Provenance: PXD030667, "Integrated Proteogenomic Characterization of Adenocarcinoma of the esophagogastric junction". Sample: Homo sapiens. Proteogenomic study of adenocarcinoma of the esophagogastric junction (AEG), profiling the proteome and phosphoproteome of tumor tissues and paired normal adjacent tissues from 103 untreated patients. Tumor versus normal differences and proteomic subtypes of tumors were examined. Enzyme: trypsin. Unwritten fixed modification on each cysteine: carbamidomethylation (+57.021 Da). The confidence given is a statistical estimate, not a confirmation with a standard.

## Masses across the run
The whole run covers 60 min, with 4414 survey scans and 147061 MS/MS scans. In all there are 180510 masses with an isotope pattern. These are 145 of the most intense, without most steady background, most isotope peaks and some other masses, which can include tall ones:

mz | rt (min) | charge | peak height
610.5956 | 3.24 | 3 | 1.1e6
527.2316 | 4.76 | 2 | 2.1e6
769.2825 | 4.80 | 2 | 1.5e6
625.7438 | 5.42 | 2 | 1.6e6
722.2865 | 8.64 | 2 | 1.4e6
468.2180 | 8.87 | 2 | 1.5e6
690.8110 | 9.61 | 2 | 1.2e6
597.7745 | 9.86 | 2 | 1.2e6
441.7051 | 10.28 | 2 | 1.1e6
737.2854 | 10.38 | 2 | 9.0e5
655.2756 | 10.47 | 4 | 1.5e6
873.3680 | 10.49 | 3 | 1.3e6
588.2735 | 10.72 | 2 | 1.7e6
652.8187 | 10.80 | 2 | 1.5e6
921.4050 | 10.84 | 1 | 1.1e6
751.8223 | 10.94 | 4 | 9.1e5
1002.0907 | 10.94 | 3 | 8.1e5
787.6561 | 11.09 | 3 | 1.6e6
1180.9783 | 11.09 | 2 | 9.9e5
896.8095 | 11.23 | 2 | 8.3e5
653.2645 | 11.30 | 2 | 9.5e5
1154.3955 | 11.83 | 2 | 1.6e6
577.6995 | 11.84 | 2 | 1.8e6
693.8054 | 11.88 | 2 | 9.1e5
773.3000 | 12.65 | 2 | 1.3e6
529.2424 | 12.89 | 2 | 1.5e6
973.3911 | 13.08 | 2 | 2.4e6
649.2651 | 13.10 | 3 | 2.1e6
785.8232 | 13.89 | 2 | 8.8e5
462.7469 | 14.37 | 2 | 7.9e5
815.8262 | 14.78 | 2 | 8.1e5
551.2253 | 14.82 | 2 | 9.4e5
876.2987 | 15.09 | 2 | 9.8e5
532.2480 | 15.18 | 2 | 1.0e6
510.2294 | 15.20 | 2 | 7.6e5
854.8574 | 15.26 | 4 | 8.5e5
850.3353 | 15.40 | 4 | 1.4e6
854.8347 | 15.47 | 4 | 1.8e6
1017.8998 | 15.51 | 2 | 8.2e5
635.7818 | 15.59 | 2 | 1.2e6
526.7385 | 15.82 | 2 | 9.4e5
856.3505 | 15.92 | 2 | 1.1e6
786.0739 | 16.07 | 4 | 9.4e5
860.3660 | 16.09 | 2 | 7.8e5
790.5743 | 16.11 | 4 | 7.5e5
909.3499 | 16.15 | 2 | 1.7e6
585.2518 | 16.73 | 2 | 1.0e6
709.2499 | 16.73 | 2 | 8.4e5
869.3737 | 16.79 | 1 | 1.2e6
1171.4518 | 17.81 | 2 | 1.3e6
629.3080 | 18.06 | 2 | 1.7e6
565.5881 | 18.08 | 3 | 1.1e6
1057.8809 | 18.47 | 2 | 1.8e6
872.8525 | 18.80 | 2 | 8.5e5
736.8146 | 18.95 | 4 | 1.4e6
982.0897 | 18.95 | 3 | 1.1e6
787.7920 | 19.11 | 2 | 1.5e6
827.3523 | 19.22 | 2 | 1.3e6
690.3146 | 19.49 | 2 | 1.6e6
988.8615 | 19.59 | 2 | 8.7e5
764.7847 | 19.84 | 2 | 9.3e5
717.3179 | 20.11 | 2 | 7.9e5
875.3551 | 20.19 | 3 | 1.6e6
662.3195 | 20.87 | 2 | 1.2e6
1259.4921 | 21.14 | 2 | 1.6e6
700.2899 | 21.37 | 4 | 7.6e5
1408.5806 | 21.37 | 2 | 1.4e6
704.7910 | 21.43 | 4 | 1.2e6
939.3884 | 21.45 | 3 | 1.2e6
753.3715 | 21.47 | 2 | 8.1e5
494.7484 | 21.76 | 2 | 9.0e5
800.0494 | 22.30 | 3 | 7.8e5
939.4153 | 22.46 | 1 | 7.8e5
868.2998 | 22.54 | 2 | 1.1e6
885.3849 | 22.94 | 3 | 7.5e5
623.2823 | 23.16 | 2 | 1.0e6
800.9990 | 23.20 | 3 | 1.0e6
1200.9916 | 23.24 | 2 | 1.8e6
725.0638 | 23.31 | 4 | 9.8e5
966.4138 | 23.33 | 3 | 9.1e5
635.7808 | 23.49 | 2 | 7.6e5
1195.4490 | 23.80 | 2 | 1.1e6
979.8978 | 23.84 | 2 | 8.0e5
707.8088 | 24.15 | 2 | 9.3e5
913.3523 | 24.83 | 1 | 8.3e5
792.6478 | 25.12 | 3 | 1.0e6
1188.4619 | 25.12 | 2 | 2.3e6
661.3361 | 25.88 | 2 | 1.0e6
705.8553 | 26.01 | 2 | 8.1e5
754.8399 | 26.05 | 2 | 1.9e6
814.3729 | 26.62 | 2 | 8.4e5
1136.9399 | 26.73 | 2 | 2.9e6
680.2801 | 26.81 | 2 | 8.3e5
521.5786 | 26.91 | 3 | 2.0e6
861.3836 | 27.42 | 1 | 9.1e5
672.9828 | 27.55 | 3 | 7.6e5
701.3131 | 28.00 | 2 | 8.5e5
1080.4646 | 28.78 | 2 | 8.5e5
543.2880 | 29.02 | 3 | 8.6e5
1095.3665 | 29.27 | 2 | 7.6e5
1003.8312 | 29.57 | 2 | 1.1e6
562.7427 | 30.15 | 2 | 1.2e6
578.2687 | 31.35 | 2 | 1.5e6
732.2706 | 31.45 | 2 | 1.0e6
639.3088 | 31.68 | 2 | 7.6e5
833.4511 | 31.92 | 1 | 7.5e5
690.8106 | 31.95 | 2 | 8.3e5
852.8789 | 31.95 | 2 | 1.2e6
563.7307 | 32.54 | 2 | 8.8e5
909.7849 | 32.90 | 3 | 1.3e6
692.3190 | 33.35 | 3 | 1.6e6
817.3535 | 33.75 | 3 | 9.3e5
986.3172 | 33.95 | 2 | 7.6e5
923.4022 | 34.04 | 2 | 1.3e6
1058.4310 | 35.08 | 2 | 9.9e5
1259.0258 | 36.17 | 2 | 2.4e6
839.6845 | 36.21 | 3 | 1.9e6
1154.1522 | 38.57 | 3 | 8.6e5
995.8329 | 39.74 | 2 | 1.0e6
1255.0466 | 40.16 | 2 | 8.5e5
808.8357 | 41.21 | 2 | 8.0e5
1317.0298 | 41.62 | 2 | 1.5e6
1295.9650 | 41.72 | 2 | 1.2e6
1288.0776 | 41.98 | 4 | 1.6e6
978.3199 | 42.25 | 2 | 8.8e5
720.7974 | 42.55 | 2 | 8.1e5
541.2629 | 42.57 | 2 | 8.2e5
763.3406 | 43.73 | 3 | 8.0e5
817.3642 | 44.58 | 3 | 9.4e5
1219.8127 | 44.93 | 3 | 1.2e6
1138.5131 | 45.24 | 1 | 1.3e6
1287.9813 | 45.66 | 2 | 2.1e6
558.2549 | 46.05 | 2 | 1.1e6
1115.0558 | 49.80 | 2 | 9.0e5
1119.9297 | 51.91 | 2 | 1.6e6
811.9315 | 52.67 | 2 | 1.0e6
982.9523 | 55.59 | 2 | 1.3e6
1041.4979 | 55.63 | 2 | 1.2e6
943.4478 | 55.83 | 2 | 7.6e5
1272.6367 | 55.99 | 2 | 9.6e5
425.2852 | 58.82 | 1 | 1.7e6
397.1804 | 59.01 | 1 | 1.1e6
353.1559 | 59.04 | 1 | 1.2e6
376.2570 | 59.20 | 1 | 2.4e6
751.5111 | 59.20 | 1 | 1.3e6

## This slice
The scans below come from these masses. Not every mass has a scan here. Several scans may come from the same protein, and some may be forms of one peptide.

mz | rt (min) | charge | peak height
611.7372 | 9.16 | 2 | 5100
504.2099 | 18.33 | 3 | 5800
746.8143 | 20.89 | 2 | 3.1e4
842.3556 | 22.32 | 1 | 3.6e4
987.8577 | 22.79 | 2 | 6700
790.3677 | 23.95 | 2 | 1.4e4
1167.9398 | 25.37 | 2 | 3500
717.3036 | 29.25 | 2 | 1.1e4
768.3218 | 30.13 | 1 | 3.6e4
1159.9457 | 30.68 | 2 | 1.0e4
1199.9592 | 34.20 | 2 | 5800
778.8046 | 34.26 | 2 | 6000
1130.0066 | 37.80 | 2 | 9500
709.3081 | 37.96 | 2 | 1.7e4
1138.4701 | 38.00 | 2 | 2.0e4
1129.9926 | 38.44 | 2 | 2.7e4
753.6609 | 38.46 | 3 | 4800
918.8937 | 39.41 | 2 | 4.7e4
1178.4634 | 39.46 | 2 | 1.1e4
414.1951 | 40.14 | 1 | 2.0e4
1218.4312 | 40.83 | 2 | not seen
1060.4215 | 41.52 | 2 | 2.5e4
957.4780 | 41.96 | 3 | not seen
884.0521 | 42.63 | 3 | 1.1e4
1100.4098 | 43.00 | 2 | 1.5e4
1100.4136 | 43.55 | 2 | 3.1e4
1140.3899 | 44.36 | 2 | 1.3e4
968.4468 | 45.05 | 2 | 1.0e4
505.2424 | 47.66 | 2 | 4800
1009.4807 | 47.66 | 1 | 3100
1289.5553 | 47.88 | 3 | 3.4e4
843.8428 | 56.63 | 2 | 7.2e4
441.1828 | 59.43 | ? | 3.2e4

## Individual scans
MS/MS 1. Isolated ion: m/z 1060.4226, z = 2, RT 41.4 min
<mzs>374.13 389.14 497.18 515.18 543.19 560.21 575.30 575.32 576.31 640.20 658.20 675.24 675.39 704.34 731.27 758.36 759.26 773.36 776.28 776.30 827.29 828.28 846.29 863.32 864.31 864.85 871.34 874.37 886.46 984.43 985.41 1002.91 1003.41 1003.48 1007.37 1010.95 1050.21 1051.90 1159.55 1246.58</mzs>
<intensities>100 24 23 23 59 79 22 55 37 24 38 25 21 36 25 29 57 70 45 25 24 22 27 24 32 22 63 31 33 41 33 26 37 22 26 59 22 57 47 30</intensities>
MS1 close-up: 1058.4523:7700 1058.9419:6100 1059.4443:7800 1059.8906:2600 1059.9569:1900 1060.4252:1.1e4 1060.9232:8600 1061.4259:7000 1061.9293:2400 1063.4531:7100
Peak annotations:
y(5) 575.30
y(6) 704.34
y(7) 871.34
y(8) 984.43
y(18) 2+ 1002.91
b(4) 374.13
b(5) 560.21
b(6) 675.24
b(7) 776.28
b(8) 863.32
b(10) 1007.37
y(7)-H3PO4 773.36
y(8)-H3PO4 886.46
y(11)-H3PO4 1159.55
y(12)-H3PO4 1246.58
y(15)-H2O 2+ 864.85
b(5)-NH3 543.19
b(6)-NH3 658.20
b(7)-NH3 759.26
b(8)-NH3 846.29
precursor-NH3 2+ 1051.90
y(18) 2+ 13C 1003.41
Top candidate: DSGNWDTSGSELS[Phospho]EGELEK, 99%
Protein: Pre-mRNA-processing factor 40 homolog A (PRPF40A, O75400)

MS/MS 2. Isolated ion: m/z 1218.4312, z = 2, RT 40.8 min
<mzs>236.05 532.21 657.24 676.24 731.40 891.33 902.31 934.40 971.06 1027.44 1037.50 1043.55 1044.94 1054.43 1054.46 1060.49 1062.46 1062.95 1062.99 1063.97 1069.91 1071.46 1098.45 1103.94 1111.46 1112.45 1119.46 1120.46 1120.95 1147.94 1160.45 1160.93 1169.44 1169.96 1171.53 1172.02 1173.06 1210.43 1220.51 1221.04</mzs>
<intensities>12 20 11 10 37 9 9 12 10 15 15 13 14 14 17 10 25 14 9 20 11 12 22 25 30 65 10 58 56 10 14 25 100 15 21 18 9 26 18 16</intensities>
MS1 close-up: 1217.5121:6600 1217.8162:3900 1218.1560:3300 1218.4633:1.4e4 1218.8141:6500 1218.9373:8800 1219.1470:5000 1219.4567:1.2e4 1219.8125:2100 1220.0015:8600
Peak annotations:
y(6) 731.40
y(8) 1027.44
y(19) 2+ 1160.93
b(6)-H3PO4 657.24
b(9)-H3PO4 902.31
precursor-H3PO4 2+ 1169.44
Top candidate: DS[Phospho]GNWDTSGS[Phospho]ELS[Phospho]EGELEKR, 15%; or DS[Phospho]GNWDT[Phospho]SGSELS[Phospho]EGELEKR, 10%; or DSGNWDT[Phospho]SGS[Phospho]ELS[Phospho]EGELEKR, 10%; or DSGNWDTS[Phospho]GS[Phospho]ELS[Phospho]EGELEKR, 5%
Protein: Pre-mRNA-processing factor 40 homolog A (PRPF40A, O75400), if the peptide is right

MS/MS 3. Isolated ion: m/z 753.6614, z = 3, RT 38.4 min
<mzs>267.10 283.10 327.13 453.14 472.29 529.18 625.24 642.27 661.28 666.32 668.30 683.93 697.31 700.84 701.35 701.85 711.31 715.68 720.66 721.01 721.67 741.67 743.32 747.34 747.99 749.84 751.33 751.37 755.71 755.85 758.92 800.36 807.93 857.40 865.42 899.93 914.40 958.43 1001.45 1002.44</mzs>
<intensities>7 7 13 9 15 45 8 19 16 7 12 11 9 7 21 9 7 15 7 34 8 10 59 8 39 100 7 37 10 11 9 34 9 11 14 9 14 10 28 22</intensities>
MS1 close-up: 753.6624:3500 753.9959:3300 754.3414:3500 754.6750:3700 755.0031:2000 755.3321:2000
Peak annotations:
y(4) 472.29
y(13) 2+ 749.84
y(14) 2+ 800.36
y(16) 2+ 914.40
y(18) 2+ 1001.45
y(13)-H3PO4 2+ 700.84
y(14)-H3PO4 2+ 751.37
y(15)-H3PO4 2+ 807.93
y(16)-H3PO4 2+ 865.42
b(3)-H2O 327.13
b(5)-H2O 529.18
b(6)-H2O 642.27
b(7)-H2O 743.32
precursor-H3PO4 3+ 721.01
precursor-NH3 3+ 747.99
Top candidate: EQSSDLTPS[Phospho]GDVS[Phospho]PVKPLSR, 85%
Protein: Microprocessor complex subunit DGCR8 (DGCR8, Q8WYQ5)

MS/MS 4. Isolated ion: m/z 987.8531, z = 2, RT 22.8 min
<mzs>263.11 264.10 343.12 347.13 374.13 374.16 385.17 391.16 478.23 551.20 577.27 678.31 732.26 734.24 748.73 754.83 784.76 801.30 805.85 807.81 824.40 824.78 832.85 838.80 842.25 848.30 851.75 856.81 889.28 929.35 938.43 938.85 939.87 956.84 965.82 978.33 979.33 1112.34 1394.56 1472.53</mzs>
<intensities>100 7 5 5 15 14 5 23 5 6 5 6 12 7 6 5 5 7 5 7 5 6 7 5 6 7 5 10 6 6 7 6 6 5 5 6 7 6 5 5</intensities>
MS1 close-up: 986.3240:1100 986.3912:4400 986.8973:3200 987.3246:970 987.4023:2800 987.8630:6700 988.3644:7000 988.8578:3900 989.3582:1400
Peak annotations:
y(2) 263.11
y(3) 391.16
y(5) 577.27
y(6) 678.31
b(7) 732.26
b(16) 2+ 856.81
y(3)-NH3 374.13
b(14)-H2O 2+ 734.24
b(16)-H3PO4 2+ 807.81
b(16)-NH3 2+ 848.30
precursor-H3PO4 2+ 938.85
precursor-NH3 2+ 979.33
Top candidate: YGGDSDHPS[Phospho]DGETSVQPM[Oxidation], 75%
Protein: Microprocessor complex subunit DGCR8 (DGCR8, Q8WYQ5), if the peptide is right

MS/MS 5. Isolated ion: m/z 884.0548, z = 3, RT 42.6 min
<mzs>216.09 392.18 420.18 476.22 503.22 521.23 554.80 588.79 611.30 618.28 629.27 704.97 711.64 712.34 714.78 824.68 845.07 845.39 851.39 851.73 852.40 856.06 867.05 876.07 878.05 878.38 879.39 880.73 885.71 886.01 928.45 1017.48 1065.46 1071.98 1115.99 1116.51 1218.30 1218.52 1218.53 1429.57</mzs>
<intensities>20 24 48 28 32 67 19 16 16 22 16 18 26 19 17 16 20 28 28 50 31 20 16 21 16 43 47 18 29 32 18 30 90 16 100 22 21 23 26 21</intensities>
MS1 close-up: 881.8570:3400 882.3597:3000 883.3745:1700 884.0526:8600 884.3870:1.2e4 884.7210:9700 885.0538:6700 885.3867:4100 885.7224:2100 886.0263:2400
Peak annotations: no assignments
Top candidate: not identified

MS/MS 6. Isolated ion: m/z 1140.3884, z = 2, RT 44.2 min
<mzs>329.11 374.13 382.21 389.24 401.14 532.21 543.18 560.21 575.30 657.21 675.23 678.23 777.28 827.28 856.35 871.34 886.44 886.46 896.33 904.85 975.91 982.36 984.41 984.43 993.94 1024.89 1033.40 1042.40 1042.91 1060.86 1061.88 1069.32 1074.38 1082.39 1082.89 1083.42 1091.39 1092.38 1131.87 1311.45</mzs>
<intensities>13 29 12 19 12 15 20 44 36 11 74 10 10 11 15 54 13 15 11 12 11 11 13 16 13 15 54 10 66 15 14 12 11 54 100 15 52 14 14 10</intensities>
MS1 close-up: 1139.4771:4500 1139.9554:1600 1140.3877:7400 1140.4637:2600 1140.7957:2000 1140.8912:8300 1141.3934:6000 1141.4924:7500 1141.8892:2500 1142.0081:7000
Peak annotations:
y(3) 389.24
y(5) 575.30
y(7) 871.34
y(8) 984.43
y(18) 2+ 1082.89
b(4) 374.13
b(5) 560.21
b(6) 675.23
y(8)-H3PO4 886.46
y(15)-H3PO4 2+ 904.85
y(18)-NH3 2+ 1074.38
b(5)-NH3 543.18
b(10)-H3PO4 1069.32
b(12)-H3PO4 1311.45
a(5) 532.21
precursor-H3PO4 2+ 1091.39
precursor-NH3 2+ 1131.87
Top candidate: DSGNWDT[Phospho]S[Phospho]GSELS[Phospho]EGELEK, 40%; or DSGNWDTS[Phospho]GS[Phospho]ELS[Phospho]EGELEK, 40%; or DSGNWDT[Phospho]SGS[Phospho]ELS[Phospho]EGELEK, 15%
Protein: Pre-mRNA-processing factor 40 homolog A (PRPF40A, O75400)

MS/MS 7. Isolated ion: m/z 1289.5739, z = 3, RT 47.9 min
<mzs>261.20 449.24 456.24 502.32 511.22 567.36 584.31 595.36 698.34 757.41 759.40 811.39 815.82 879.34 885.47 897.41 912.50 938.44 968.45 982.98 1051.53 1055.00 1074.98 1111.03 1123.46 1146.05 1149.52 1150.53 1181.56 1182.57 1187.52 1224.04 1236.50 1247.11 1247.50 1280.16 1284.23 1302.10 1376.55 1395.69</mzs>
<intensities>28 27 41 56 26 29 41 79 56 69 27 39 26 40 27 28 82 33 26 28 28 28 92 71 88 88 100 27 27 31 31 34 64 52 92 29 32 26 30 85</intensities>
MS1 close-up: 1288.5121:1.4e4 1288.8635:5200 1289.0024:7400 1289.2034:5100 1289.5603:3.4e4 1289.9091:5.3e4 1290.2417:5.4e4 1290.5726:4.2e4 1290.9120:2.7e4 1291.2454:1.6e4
Peak annotations: no assignments
Top candidate: unidentified

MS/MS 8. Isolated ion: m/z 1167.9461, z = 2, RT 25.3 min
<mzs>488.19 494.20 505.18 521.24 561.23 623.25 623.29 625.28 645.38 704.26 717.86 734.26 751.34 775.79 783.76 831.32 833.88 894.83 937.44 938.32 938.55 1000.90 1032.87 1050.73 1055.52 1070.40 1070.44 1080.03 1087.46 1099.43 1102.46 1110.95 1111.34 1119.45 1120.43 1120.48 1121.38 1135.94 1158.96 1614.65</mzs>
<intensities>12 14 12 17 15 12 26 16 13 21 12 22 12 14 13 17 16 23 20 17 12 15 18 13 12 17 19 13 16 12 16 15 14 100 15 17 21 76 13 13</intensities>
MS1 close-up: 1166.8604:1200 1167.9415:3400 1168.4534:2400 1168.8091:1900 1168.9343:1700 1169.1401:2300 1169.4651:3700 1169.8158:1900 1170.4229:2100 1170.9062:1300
Peak annotations:
y(5) 623.29
y(6) 751.34
y(8) 937.44
b(10) 1111.34
b(11)-H3PO4 1070.40
b(15)-H2O 2+ 783.76
b(16)-H3PO4 1614.65
precursor-H2O 2+ 1158.96
Top candidate: YGGDSDHPS[Phospho]DGETSVQPM[Oxidation]MTK, 35%; or YGGDSDHPS[Phospho]DGETSVQPMM[Oxidation]TK, 30%; or YGGDS[Phospho]DHPSDGETSVQPM[Oxidation]MTK, 20%
Protein: Microprocessor complex subunit DGCR8 (DGCR8, Q8WYQ5)

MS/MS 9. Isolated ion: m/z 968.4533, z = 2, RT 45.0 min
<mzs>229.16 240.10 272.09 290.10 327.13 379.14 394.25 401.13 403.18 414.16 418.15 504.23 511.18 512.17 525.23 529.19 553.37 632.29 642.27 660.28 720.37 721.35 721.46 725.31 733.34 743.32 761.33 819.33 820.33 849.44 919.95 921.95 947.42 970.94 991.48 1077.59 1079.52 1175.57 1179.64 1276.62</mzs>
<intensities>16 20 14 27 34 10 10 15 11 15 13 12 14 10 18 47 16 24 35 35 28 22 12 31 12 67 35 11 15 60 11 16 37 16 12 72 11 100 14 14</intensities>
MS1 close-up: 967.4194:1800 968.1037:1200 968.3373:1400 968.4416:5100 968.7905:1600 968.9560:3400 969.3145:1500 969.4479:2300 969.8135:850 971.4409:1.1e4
Peak annotations:
y(2) 229.16
y(5) 553.37
y(6) 720.37
y(9) 991.48
y(11) 1175.57
y(12) 1276.62
b(6) 660.28
b(7) 761.33
y(7)-H3PO4 721.46
y(11)-H3PO4 1077.59
b(2)-H2O 240.10
b(3)-H2O 327.13
b(4)-H2O 414.16
b(5)-H2O 529.19
b(6)-H2O 642.27
b(7)-H2O 743.32
a(6) 632.29
a(7) 733.34
internal-SSD-H2O 272.09
internal-SSD 290.10
internal-SSDL 403.18
Top candidate: EQSSDLTPSGDVS[Phospho]PVKPL, 90%
Protein: Microprocessor complex subunit DGCR8 (DGCR8, Q8WYQ5)

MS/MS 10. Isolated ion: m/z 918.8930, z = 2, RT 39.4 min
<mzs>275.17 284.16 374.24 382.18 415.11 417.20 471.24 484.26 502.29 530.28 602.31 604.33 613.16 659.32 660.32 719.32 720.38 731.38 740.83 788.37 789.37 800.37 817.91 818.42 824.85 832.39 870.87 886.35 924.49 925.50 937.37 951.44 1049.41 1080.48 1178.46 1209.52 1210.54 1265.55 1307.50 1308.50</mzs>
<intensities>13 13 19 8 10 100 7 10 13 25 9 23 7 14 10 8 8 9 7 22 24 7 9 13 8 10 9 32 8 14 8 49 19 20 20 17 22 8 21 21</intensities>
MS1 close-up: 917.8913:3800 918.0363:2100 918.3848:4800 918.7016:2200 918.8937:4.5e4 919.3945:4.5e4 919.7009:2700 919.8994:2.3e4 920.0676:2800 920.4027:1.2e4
Peak annotations:
y(3) 374.24
y(5) 604.33
y(7) 886.35
y(8) 1049.41
y(9) 1178.46
y(10) 1307.50
y(13) 2+ 824.85
b(4) 417.20
b(5) 530.28
b(6) 659.32
b(7) 788.37
b(8) 951.44
y(9)-H3PO4 1080.48
y(10)-H3PO4 1209.52
y(12)-H3PO4 2+ 719.32
b(3)-H2O 284.16
a(5) 502.29
internal-LDIE 471.24
y(10) 13C 1308.50
Top candidate: TSLDIEEYS[Phospho]DTEVQK, 95%
Protein: Thiopurine S-methyltransferase (TPMT, P51580)

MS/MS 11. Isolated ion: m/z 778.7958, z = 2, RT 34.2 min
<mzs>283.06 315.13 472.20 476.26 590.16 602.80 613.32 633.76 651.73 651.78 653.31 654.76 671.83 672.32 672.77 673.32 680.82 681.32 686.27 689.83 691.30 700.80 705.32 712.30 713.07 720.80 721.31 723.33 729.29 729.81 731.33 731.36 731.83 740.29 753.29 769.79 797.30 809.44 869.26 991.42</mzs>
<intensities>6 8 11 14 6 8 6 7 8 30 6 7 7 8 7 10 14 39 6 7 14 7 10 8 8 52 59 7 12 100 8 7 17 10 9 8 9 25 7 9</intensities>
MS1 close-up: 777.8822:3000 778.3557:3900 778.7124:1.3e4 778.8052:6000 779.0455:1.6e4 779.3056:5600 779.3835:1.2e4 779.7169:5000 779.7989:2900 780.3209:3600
Peak annotations:
y(4) 476.26
y(5) 613.32
y(7) 809.44
y(11) 2+ 651.78
y(11)-H3PO4 2+ 602.80
precursor-H3PO4 2+ 729.81
precursor-H2O 2+ 769.79
Top candidate: SS[Phospho]PDNS[Phospho]PVHGMLR, 65%; or S[Phospho]SPDNS[Phospho]PVHGMLR, 25%
Protein: Isoform 2 of Calcium-activated potassium channel subunit alpha-1 (KCNMA1, Q12791-2) (or a close relative)

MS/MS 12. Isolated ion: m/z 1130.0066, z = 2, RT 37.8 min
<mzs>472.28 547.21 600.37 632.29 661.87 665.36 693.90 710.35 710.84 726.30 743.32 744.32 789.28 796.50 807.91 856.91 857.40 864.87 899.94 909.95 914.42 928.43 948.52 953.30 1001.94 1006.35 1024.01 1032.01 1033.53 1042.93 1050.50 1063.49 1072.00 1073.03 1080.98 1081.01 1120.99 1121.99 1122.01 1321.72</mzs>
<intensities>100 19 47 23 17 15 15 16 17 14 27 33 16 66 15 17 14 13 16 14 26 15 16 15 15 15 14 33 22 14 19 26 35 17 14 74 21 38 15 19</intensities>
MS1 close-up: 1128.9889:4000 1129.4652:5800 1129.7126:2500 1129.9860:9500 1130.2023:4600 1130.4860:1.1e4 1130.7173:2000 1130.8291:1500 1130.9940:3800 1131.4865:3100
Peak annotations:
y(4) 472.28
y(5) 600.37
y(7) 796.50
y(15) 2+ 856.91
y(16) 2+ 914.42
b(5) 547.21
b(19) 2+ 1042.93
y(15)-H3PO4 2+ 807.91
b(7)-H3PO4 743.32
precursor-H3PO4 2+ 1081.01
precursor-H2O 2+ 1120.99
Top candidate: EQSSDLT[Phospho]PSGDVS[Phospho]PVKPLSR, 45%; or EQSSDLTPS[Phospho]GDVS[Phospho]PVKPLSR, 40%
Protein: Microprocessor complex subunit DGCR8 (DGCR8, Q8WYQ5)

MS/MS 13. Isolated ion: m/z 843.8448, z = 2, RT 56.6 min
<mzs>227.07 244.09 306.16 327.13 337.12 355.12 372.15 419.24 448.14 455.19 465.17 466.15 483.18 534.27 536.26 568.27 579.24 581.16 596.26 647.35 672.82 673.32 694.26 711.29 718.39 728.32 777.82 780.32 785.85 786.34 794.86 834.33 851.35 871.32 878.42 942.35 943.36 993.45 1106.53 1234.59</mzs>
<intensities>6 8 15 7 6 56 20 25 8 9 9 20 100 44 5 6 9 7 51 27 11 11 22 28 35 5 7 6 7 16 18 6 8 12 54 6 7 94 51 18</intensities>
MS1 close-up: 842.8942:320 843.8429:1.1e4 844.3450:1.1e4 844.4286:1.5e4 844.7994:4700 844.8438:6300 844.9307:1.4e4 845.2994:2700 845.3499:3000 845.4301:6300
Peak annotations:
y(2) 306.16
y(3) 419.24
y(4) 534.27
y(5) 647.35
y(6) 718.39
y(7) 878.42
y(8) 993.45
y(9) 1106.53
y(10) 1234.59
b(4) 581.16
y(11)-H2O 2+ 672.82
b(2)-H3PO4 227.07
b(3)-H3PO4 355.12
b(4)-H3PO4 483.18
b(5)-H3PO4 596.26
b(6)-H3PO4 711.29
b(7)-H3PO4 871.32
b(8)-H3PO4 942.35
precursor-H3PO4 2+ 794.86
internal-DQ 244.09
internal-DQQ 372.15
y(11)-H2O 2+ 13C 673.32
Top candidate: [Acetyl]-S[Phospho]DQQLDCALDLMR, 99%
Protein: F-actin-capping protein subunit beta (CAPZB, P47756)

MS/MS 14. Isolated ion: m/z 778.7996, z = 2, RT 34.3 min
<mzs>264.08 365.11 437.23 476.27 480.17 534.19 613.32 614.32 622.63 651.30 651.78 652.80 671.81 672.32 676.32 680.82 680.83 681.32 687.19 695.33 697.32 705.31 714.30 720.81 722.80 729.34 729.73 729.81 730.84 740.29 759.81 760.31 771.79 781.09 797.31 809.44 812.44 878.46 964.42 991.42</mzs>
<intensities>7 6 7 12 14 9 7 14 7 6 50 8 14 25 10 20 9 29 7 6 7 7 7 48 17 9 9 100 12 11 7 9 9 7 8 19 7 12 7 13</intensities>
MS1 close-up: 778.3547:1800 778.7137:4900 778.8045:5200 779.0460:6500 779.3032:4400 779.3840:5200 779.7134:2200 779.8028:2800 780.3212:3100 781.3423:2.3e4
Peak annotations:
y(4) 476.27
y(5) 613.32
y(7) 809.44
y(11) 2+ 651.78
y(8)-H3PO4 878.46
precursor-H3PO4 2+ 729.81
Top candidate: SS[Phospho]PDNS[Phospho]PVHGMLR, 75%; or S[Phospho]SPDNS[Phospho]PVHGMLR, 15%
Protein: Isoform 2 of Calcium-activated potassium channel subunit alpha-1 (KCNMA1, Q12791-2) (or a close relative)

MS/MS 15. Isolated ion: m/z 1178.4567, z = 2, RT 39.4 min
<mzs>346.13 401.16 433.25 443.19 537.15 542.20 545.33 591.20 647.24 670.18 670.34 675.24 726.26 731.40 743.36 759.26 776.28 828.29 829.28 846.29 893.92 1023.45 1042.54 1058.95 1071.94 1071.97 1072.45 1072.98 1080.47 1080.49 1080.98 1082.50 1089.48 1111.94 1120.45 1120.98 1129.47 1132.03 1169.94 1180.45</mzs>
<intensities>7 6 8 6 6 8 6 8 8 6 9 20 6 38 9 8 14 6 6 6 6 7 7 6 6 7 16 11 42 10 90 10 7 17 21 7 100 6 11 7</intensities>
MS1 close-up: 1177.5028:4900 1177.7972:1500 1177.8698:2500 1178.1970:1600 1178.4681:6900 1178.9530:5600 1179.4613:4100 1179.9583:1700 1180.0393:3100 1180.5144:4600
Peak annotations:
y(4) 545.33
y(6) 731.40
b(6) 675.24
b(7) 776.28
y(9)-H3PO4 1042.54
y(19)-H3PO4 2+ 1071.97
y(19)-H2O 2+ 1111.94
b(5)-H2O 542.20
b(7)-NH3 759.26
b(8)-NH3 846.29
a(6) 647.24
precursor-H3PO4 2+ 1129.47
precursor-NH3 2+ 1169.94
Top candidate: DSGNWDTSGS[Phospho]ELS[Phospho]EGELEKR, 70%; or DSGNWDTS[Phospho]GSELS[Phospho]EGELEKR, 15%
Protein: Pre-mRNA-processing factor 40 homolog A (PRPF40A, O75400)

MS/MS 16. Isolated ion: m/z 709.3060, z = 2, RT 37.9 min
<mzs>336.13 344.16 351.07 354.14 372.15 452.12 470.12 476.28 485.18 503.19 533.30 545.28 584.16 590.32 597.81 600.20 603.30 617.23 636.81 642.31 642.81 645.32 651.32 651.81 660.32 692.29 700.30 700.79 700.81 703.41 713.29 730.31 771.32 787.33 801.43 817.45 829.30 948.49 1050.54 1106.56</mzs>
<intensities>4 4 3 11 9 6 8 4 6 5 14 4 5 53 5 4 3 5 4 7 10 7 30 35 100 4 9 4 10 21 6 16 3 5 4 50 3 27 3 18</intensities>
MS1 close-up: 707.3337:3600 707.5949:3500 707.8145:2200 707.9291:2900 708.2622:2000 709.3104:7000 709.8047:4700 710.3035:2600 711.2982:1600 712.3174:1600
Peak annotations:
y(4) 476.28
y(5) 533.30
y(6) 590.32
y(7) 703.41
y(8) 817.45
y(9) 948.49
y(11) 1106.56
b(5) 470.12
b(4)-H2O 351.07
b(5)-H3PO4 372.15
b(5)-H2O 452.12
b(6)-H3PO4 503.19
b(7)-H3PO4 617.23
b(8)-H3PO4 730.31
b(9)-H3PO4 787.33
precursor-H3PO4 2+ 660.32
precursor-H2O 2+ 700.30
precursor-H2O 2+ 13C 700.81
Top candidate: S[Phospho]GSGTMNLGGSLTR, 65%; or SGS[Phospho]GTMNLGGSLTR, 30%
Protein: F-actin-capping protein subunit beta (CAPZB, P47756)

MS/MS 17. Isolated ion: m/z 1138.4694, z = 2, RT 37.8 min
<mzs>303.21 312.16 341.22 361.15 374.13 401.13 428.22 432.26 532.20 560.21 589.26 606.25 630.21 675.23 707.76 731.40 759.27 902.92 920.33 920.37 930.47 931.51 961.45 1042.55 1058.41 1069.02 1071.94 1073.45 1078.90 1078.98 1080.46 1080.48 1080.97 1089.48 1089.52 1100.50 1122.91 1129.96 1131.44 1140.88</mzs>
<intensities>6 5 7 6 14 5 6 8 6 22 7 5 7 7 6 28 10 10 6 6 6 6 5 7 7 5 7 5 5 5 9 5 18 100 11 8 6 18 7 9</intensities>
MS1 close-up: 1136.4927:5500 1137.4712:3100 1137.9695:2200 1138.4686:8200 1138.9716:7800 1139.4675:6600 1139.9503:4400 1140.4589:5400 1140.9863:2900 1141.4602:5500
Against scan 1, this peptide measures about 156.09 Da heavier. The peaks in common include that scan's b(4), b(5) and b(6). Shifted by that mass: that scan's y(5) to 731.40 (y(6) here).
Peak annotations:
y(2) 303.21
y(6) 731.40
b(4) 374.13
b(5) 560.21
b(6) 675.23
b(9) 920.33
y(9)-H3PO4 1042.55
y(16)-H3PO4 2+ 902.92
y(19)-H2O 2+ 1071.94
precursor-H3PO4 2+ 1089.48
precursor-NH3 2+ 1129.96
Top candidate: DSGNWDTSGSELS[Phospho]EGELEKR, 85%
Protein: Pre-mRNA-processing factor 40 homolog A (PRPF40A, O75400)

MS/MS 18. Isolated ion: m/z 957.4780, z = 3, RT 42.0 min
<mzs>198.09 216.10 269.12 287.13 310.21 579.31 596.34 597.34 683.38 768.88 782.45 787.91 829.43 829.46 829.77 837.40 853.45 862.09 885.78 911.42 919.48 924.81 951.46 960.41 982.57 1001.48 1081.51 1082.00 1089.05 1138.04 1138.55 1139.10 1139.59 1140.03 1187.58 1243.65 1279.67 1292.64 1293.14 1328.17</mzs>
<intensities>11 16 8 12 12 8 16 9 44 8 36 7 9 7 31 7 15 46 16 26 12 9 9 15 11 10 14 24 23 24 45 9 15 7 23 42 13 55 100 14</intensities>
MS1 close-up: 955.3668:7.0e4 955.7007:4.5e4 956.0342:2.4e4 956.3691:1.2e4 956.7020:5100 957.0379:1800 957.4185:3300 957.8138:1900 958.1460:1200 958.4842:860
Peak annotations:
y(6) 683.38
y(7) 782.45
y(9) 982.57
y(17) 2+ 1001.48
y(18) 2+ 1081.51
y(19) 2+ 1138.04
y(20) 2+ 1187.58
y(22) 2+ 1292.64
y(22) 3+ 862.09
y(23) 2+ 1328.17
y(23) 3+ 885.78
b(2) 216.10
b(3) 287.13
b(6) 596.34
y(14)-H3PO4 2+ 787.91
y(19)-H3PO4 2+ 1089.05
y(22)-H3PO4 2+ 1243.65
b(2)-H2O 198.09
b(3)-H2O 269.12
b(6)-NH3 579.31
precursor-H3PO4 3+ 924.81
internal-PLV 310.21
y(19) 2+ 13C 1138.55
y(22) 2+ 13C 1293.14
Top candidate: NTAPLVICSELHKS[Phospho]EESIVPRPEGK, 75%; or NTAPLVICS[Phospho]ELHKSEESIVPRPEGK, 10%
Protein: Erythroid membrane-associated protein (ERMAP, Q96PL5)

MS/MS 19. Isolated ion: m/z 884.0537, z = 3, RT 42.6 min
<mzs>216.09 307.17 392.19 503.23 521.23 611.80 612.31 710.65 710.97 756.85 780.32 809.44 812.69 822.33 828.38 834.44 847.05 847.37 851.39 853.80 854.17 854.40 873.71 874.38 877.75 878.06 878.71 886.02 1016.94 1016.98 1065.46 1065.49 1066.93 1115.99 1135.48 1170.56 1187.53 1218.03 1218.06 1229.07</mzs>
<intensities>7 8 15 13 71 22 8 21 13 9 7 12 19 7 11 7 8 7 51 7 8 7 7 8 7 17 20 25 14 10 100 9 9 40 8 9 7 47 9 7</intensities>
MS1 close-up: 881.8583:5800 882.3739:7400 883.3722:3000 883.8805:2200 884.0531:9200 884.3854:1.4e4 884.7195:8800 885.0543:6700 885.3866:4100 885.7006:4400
Peak annotations:
y(5) 2+ 307.17
y(7) 809.44
y(11) 2+ 611.80
y(15) 2+ 874.38
y(18) 2+ 1016.94
y(19) 2+ 1065.46
y(20) 2+ 1115.99
y(22) 2+ 1218.03
b(2) 216.09
b(5) 521.23
b(5)-H2O 503.23
precursor-H3PO4 3+ 851.39
precursor-H2O 3+ 878.06
Top candidate: SQGFTPPGMDRSS[Phospho]PDNSPVHGMLR, 65%; or SQGFTPPGMDRS[Phospho]SPDNSPVHGMLR, 20%
Protein: Isoform 2 of Calcium-activated potassium channel subunit alpha-1 (KCNMA1, Q12791-2) (or a close relative)

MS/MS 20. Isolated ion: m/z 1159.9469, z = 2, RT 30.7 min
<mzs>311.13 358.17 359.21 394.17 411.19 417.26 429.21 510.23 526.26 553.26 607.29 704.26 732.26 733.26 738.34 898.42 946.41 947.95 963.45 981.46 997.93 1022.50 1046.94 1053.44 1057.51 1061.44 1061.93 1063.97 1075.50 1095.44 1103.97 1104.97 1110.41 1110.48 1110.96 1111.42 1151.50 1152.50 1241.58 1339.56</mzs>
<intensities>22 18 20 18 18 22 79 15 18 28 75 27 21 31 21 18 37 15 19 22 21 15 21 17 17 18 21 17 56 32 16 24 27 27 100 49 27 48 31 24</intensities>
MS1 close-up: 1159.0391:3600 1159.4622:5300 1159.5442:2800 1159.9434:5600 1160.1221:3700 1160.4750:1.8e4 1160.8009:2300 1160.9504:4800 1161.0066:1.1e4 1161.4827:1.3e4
Peak annotations:
y(4) 510.23
y(5) 607.29
y(9) 1022.50
b(7) 732.26
a(7) 704.26
precursor-H3PO4 2+ 1110.96
Top candidate: YGGDSDHPS[Phospho]DGETSVQPMMTK, 55%
Protein: Microprocessor complex subunit DGCR8 (DGCR8, Q8WYQ5), if the peptide is right

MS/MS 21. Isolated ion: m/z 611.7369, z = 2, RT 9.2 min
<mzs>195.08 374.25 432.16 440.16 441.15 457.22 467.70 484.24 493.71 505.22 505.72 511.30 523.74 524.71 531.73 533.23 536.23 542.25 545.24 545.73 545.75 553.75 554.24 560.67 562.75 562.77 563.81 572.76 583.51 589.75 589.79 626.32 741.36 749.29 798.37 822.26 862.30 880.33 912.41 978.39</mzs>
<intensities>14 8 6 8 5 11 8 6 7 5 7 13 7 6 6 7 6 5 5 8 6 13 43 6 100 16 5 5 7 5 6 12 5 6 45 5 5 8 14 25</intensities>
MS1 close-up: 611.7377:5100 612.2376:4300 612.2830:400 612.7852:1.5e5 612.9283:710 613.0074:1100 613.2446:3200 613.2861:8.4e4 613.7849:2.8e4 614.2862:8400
Peak annotations:
y(3) 374.25
y(4) 511.30
y(5) 626.32
y(6) 741.36
y(7) 798.37
y(8) 912.41
b(8)-H3PO4 2+ 440.16
b(9)-H3PO4 978.39
precursor-H3PO4 2+ 562.75
Top candidate: [Acetyl]-S[Phospho]TNGDDHQVK, 85%; or [Acetyl]-ST[Phospho]NGDDHQVK, 15%
Protein: Antiviral innate immune response effector IFIT1 (IFIT1, P09914)

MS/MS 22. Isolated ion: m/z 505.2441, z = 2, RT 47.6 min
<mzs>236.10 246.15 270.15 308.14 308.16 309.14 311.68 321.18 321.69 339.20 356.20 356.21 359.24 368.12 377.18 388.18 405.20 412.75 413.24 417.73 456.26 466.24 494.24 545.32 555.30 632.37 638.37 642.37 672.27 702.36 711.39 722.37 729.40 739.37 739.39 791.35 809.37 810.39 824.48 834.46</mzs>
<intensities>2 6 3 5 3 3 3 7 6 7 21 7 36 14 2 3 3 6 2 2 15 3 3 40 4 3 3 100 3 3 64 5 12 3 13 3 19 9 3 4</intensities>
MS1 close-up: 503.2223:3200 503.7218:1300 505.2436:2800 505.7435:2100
Peak annotations:
y(2) 246.15
y(3) 359.24
y(4) 545.32
y(5) 642.37
y(5) 2+ 321.69
y(6) 809.37
b(3) 368.12
y(6)-H3PO4 711.39
y(6)-H2O 791.35
y(6)-H3PO4 2+ 356.20
y(7)-H3PO4 824.48
b(3)-H3PO4 270.15
precursor-H3PO4 2+ 456.26
Top candidate: SIS[Phospho]PWLAR, 99%
Protein: Zinc finger and BTB domain-containing protein 46 (ZBTB46, Q86UZ6)

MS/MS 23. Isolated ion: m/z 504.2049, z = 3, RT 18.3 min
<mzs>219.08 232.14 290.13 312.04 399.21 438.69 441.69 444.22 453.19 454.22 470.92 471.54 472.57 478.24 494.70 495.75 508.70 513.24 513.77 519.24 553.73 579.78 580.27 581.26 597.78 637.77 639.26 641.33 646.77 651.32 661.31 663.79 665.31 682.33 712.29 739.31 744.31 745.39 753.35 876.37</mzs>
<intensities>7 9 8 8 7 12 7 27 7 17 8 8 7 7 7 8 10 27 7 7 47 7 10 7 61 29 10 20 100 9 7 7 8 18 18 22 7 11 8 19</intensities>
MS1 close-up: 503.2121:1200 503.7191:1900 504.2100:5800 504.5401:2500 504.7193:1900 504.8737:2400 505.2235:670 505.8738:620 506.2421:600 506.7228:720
Peak annotations:
y(2) 232.14
y(4) 444.22
y(6) 739.31
y(7) 876.37
y(7) 2+ 438.69
y(9) 2+ 553.73
y(10) 2+ 646.77
y(11) 2+ 712.29
b(2) 219.08
y(5)-H3PO4 513.24
y(6)-H3PO4 641.33
y(8)-H3PO4 2+ 454.22
y(8)-NH3 2+ 494.70
y(10)-H3PO4 2+ 597.78
y(10)-H2O 2+ 637.77
Top candidate: SMWTEHKS[Phospho]PDGR, 99%
Protein: Pre-mRNA-processing factor 40 homolog A (PRPF40A, O75400)

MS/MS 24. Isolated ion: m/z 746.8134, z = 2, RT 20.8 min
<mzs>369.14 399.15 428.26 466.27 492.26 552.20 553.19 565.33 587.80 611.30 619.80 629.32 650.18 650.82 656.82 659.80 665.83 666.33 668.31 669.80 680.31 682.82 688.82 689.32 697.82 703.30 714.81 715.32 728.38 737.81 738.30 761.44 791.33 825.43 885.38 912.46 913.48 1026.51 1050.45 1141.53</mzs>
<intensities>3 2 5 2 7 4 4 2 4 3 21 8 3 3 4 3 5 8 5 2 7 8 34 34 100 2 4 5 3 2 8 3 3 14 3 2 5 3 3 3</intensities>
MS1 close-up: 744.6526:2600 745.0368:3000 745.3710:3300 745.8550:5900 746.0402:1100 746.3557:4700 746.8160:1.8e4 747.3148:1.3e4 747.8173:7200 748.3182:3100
Peak annotations:
y(4) 492.26
y(5) 629.32
y(6) 728.38
y(7) 825.43
y(8) 912.46
y(9) 1026.51
y(10) 1141.53
y(11) 2+ 619.80
y(12) 2+ 703.30
y(4)-CH4SO 428.26
y(7)-CH4SO 761.44
y(11)-CH4SO 2+ 587.80
b(4)-H3PO4 369.14
precursor-H3PO4 2+ 697.82
precursor-CH4SO 2+ 714.81
precursor-H2O 2+ 737.81
precursor-NH3 2+ 738.30
precursor-CH4SO 2+ 13C 715.32
Top candidate: SS[Phospho]PDNSPVHGM[Oxidation]LR, 95%; or S[Phospho]SPDNSPVHGM[Oxidation]LR, 5%
Protein: Isoform 2 of Calcium-activated potassium channel subunit alpha-1 (KCNMA1, Q12791-2) (or a close relative)

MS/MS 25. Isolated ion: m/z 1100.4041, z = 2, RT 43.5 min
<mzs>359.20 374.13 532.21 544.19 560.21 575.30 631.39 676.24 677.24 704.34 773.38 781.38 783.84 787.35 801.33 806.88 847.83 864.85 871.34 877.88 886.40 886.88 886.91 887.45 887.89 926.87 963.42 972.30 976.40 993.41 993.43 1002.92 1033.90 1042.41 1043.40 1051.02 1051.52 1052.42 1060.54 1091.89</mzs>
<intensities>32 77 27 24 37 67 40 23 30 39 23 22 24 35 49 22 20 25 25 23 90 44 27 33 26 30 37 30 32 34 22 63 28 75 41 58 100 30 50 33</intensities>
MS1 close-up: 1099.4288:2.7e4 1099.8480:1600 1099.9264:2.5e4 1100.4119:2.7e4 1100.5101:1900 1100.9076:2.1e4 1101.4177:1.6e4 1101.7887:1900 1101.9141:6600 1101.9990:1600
Peak annotations:
y(5) 575.30
y(6) 704.34
y(7) 871.34
b(4) 374.13
b(5) 560.21
y(7)-H3PO4 773.38
y(15)-H3PO4 2+ 864.85
a(5) 532.21
precursor-NH3 2+ 1091.89
Top candidate: DSGNWDT[Phospho]SGSELS[Phospho]EGELEK, 45%; or DSGNWDTS[Phospho]GSELS[Phospho]EGELEK, 25%; or DSGNWDTSGS[Phospho]ELS[Phospho]EGELEK, 15%
Protein: Pre-mRNA-processing factor 40 homolog A (PRPF40A, O75400)

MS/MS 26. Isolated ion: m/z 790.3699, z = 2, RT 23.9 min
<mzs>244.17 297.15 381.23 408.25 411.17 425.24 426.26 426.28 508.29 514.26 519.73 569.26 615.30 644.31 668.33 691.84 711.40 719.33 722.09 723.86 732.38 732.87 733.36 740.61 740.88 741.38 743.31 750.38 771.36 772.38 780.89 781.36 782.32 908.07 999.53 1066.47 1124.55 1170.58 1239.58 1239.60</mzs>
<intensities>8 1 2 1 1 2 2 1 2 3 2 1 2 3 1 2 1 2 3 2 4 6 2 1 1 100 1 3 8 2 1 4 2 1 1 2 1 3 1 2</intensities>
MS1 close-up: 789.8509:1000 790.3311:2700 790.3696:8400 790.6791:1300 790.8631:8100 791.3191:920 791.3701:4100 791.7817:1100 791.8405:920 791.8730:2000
Peak annotations:
y(2) 244.17
y(3) 411.17
y(9) 1066.47
b(4) 514.26
b(6) 771.36
y(4)-H3PO4 426.26
y(7)-H3PO4 711.40
b(12)-H3PO4 2+ 668.33
precursor-H3PO4 2+ 741.38
precursor-H2O 2+ 781.36
Top candidate: RLEDEQPSTLS[Phospho]PK, 80%; or RLEDEQPS[Phospho]TLSPK, 10%; or RLEDEQPST[Phospho]LSPK, 5%
Protein: Isoform 2 of Calcium-activated potassium channel subunit alpha-1 (KCNMA1, Q12791-2)

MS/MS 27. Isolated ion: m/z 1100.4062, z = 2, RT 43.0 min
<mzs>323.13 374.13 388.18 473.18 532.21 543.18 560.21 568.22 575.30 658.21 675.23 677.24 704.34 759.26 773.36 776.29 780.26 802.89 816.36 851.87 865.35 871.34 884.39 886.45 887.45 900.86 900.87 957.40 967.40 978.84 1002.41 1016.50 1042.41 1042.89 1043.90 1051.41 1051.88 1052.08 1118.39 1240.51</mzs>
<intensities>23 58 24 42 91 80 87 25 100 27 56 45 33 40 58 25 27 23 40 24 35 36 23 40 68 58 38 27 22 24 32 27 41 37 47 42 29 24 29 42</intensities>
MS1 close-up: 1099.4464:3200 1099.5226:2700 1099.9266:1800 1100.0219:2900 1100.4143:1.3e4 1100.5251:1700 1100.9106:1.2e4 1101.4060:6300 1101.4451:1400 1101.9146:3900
Against scan 1, this peptide measures about 79.97 Da heavier. The peaks in common include scan 1's b(4), b(5), b(6), b(7), y(5), y(6) and y(7). Moved by the same mass, divided by the ion's charge: scan 1's y(18) 2+ to 1042.89.
Peak annotations:
y(5) 575.30
y(6) 704.34
y(7) 871.34
y(18) 2+ 1042.89
b(4) 374.13
b(5) 560.21
b(6) 675.23
b(7) 776.29
y(7)-H3PO4 773.36
y(8)-H3PO4 886.45
y(8)-NH3 967.40
b(5)-NH3 543.18
b(6)-NH3 658.21
b(7)-NH3 759.26
b(11)-H3PO4 1118.39
a(5) 532.21
precursor-H3PO4 2+ 1051.41
internal-GNWD 473.18
Top candidate: DSGNWDTS[Phospho]GSELS[Phospho]EGELEK, 75%; or DSGNWDTSGS[Phospho]ELS[Phospho]EGELEK, 20%; or DSGNWDT[Phospho]SGSELS[Phospho]EGELEK, 5%
Protein: Pre-mRNA-processing factor 40 homolog A (PRPF40A, O75400)

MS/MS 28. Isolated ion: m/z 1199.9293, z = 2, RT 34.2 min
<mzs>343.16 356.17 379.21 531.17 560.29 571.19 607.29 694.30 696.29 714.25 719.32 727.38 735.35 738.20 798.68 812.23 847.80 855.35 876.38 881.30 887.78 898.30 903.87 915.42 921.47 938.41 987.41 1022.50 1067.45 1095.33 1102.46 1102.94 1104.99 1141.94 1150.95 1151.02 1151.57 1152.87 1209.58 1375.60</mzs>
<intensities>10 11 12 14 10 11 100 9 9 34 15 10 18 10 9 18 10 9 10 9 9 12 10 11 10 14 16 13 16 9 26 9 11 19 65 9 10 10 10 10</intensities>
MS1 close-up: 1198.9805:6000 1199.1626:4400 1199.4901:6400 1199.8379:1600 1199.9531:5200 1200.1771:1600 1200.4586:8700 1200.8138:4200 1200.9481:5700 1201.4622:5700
Peak annotations:
y(3) 379.21
y(5) 607.29
y(6) 735.35
y(8) 921.47
y(9) 1022.50
y(10) 1151.57
b(7) 812.23
b(7)-H3PO4 714.25
b(16)-H3PO4 2+ 847.80
b(16)-H2O 2+ 887.78
precursor-H3PO4 2+ 1150.95
Top candidate: YGGDS[Phospho]DHPS[Phospho]DGETSVQPMMTK, 90%
Protein: Microprocessor complex subunit DGCR8 (DGCR8, Q8WYQ5)

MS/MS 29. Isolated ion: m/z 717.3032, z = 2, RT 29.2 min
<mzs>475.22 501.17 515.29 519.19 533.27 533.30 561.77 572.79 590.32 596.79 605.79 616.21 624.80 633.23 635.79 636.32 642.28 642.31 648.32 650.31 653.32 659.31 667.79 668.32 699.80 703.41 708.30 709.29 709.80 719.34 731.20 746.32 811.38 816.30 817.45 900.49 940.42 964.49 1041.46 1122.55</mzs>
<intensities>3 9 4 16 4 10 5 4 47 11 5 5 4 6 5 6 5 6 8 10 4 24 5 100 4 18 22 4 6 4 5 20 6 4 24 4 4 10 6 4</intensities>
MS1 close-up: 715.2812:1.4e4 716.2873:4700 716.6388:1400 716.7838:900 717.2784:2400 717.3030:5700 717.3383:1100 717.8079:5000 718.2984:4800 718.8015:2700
Peak annotations:
y(5) 533.30
y(6) 590.32
y(7) 703.41
y(8) 817.45
y(9) 964.49
y(10) 2+ 533.27
y(11) 1122.55
y(11) 2+ 561.77
b(7) 731.20
y(5)-H2O 515.29
y(9)-CH4SO 900.49
y(13)-H3PO4 2+ 624.80
b(6)-H3PO4 519.19
b(7)-H3PO4 633.23
b(8)-H3PO4 746.32
precursor-H3PO4 2+ 668.32
precursor-H2O 2+ 708.30
Top candidate: SGS[Phospho]GTM[Oxidation]NLGGSLTR, 60%; or S[Phospho]GSGTM[Oxidation]NLGGSLTR, 40%
Protein: F-actin-capping protein subunit beta (CAPZB, P47756)

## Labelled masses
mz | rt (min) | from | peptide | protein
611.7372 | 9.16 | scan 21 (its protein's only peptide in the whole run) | [Acetyl]-S[Phospho]TNGDDHQVK (site uncertain) | IFIT1 (rests on one peptide)
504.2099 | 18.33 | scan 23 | SMWTEHKS[Phospho]PDGR | PRPF40A
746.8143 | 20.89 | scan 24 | SS[Phospho]PDNSPVHGM[Oxidation]LR (site uncertain) | KCNMA1 (or a close relative)
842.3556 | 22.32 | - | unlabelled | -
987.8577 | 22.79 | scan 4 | YGGDSDHPS[Phospho]DGETSVQPM[Oxidation] (uncertain) | DGCR8, if the peptide is right
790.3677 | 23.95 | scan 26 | RLEDEQPSTLS[Phospho]PK (site uncertain) | KCNMA1
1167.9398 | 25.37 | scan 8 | YGGDSDHPS[Phospho]DGETSVQPM[Oxidation]MTK (site uncertain) | DGCR8
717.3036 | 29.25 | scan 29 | SGS[Phospho]GTM[Oxidation]NLGGSLTR (site uncertain) | CAPZB
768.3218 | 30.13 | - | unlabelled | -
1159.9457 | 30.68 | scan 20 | YGGDSDHPS[Phospho]DGETSVQPMMTK (uncertain) | DGCR8, if the peptide is right
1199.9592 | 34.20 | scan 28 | YGGDS[Phospho]DHPS[Phospho]DGETSVQPMMTK | DGCR8
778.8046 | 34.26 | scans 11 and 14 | SS[Phospho]PDNS[Phospho]PVHGMLR (site uncertain) | KCNMA1 (or a close relative)
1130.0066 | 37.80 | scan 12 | EQSSDLT[Phospho]PSGDVS[Phospho]PVKPLSR (site uncertain) | DGCR8
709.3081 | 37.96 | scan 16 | S[Phospho]GSGTMNLGGSLTR (site uncertain) | CAPZB
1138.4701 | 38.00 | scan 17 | DSGNWDTSGSELS[Phospho]EGELEKR | PRPF40A
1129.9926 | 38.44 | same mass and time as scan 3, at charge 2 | EQSSDLTPS[Phospho]GDVS[Phospho]PVKPLSR | DGCR8
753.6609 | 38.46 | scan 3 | EQSSDLTPS[Phospho]GDVS[Phospho]PVKPLSR | DGCR8
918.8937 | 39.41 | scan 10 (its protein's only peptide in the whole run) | TSLDIEEYS[Phospho]DTEVQK | TPMT (rests on one peptide)
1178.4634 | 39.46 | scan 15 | DSGNWDTSGS[Phospho]ELS[Phospho]EGELEKR (site uncertain) | PRPF40A
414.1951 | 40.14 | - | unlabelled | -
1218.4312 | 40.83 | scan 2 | DS[Phospho]GNWDTSGS[Phospho]ELS[Phospho]EGELEKR (only a guess) | PRPF40A, if the peptide is right
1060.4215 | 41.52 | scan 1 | DSGNWDTSGSELS[Phospho]EGELEK | PRPF40A
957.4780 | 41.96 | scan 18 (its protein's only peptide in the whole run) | NTAPLVICSELHKS[Phospho]EESIVPRPEGK (site uncertain) | ERMAP (rests on one peptide)
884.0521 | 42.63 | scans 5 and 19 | SQGFTPPGMDRSS[Phospho]PDNSPVHGMLR (site uncertain) | KCNMA1 (or a close relative)
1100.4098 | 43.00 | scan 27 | DSGNWDTS[Phospho]GSELS[Phospho]EGELEK (site uncertain) | PRPF40A
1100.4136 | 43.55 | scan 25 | DSGNWDT[Phospho]SGSELS[Phospho]EGELEK (site uncertain) | PRPF40A
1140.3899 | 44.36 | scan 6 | DSGNWDT[Phospho]S[Phospho]GSELS[Phospho]EGELEK (site uncertain) | PRPF40A
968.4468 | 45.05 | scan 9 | EQSSDLTPSGDVS[Phospho]PVKPL | DGCR8
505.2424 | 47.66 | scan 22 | SIS[Phospho]PWLAR | ZBTB46
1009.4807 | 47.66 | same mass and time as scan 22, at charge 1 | SIS[Phospho]PWLAR | ZBTB46
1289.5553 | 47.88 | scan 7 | unlabelled | -
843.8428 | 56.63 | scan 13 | [Acetyl]-S[Phospho]DQQLDCALDLMR | CAPZB
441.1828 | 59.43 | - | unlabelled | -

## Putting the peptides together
- Scans 1, 6, 15, 17, 23, 25 and 27: 3 peptides of Pre-mRNA-processing factor 40 homolog A (PRPF40A, O75400). These scans cover residues 144-155 and 926-945 of its 957 residues. Scan 2 may belong here too.
- Scans 3, 8, 9, 12 and 28: 3 peptides of Microprocessor complex subunit DGCR8 (DGCR8, Q8WYQ5). These scans cover residues 267-287 and 365-384 of its 773 residues. Scans 4 and 20 may belong here too.
- Scans 11, 14, 19, 24 and 26: 3 peptides of Isoform 2 of Calcium-activated potassium channel subunit alpha-1 (KCNMA1, Q12791-2). These scans cover residues 697-709 and 949-972 of its 1219 residues. 2 of the peptides could also come from a close relative.
- Scans 13, 16 and 29: 2 peptides of F-actin-capping protein subunit beta (CAPZB, P47756). These scans cover residues 2-14 and 182-195 of its 272 residues.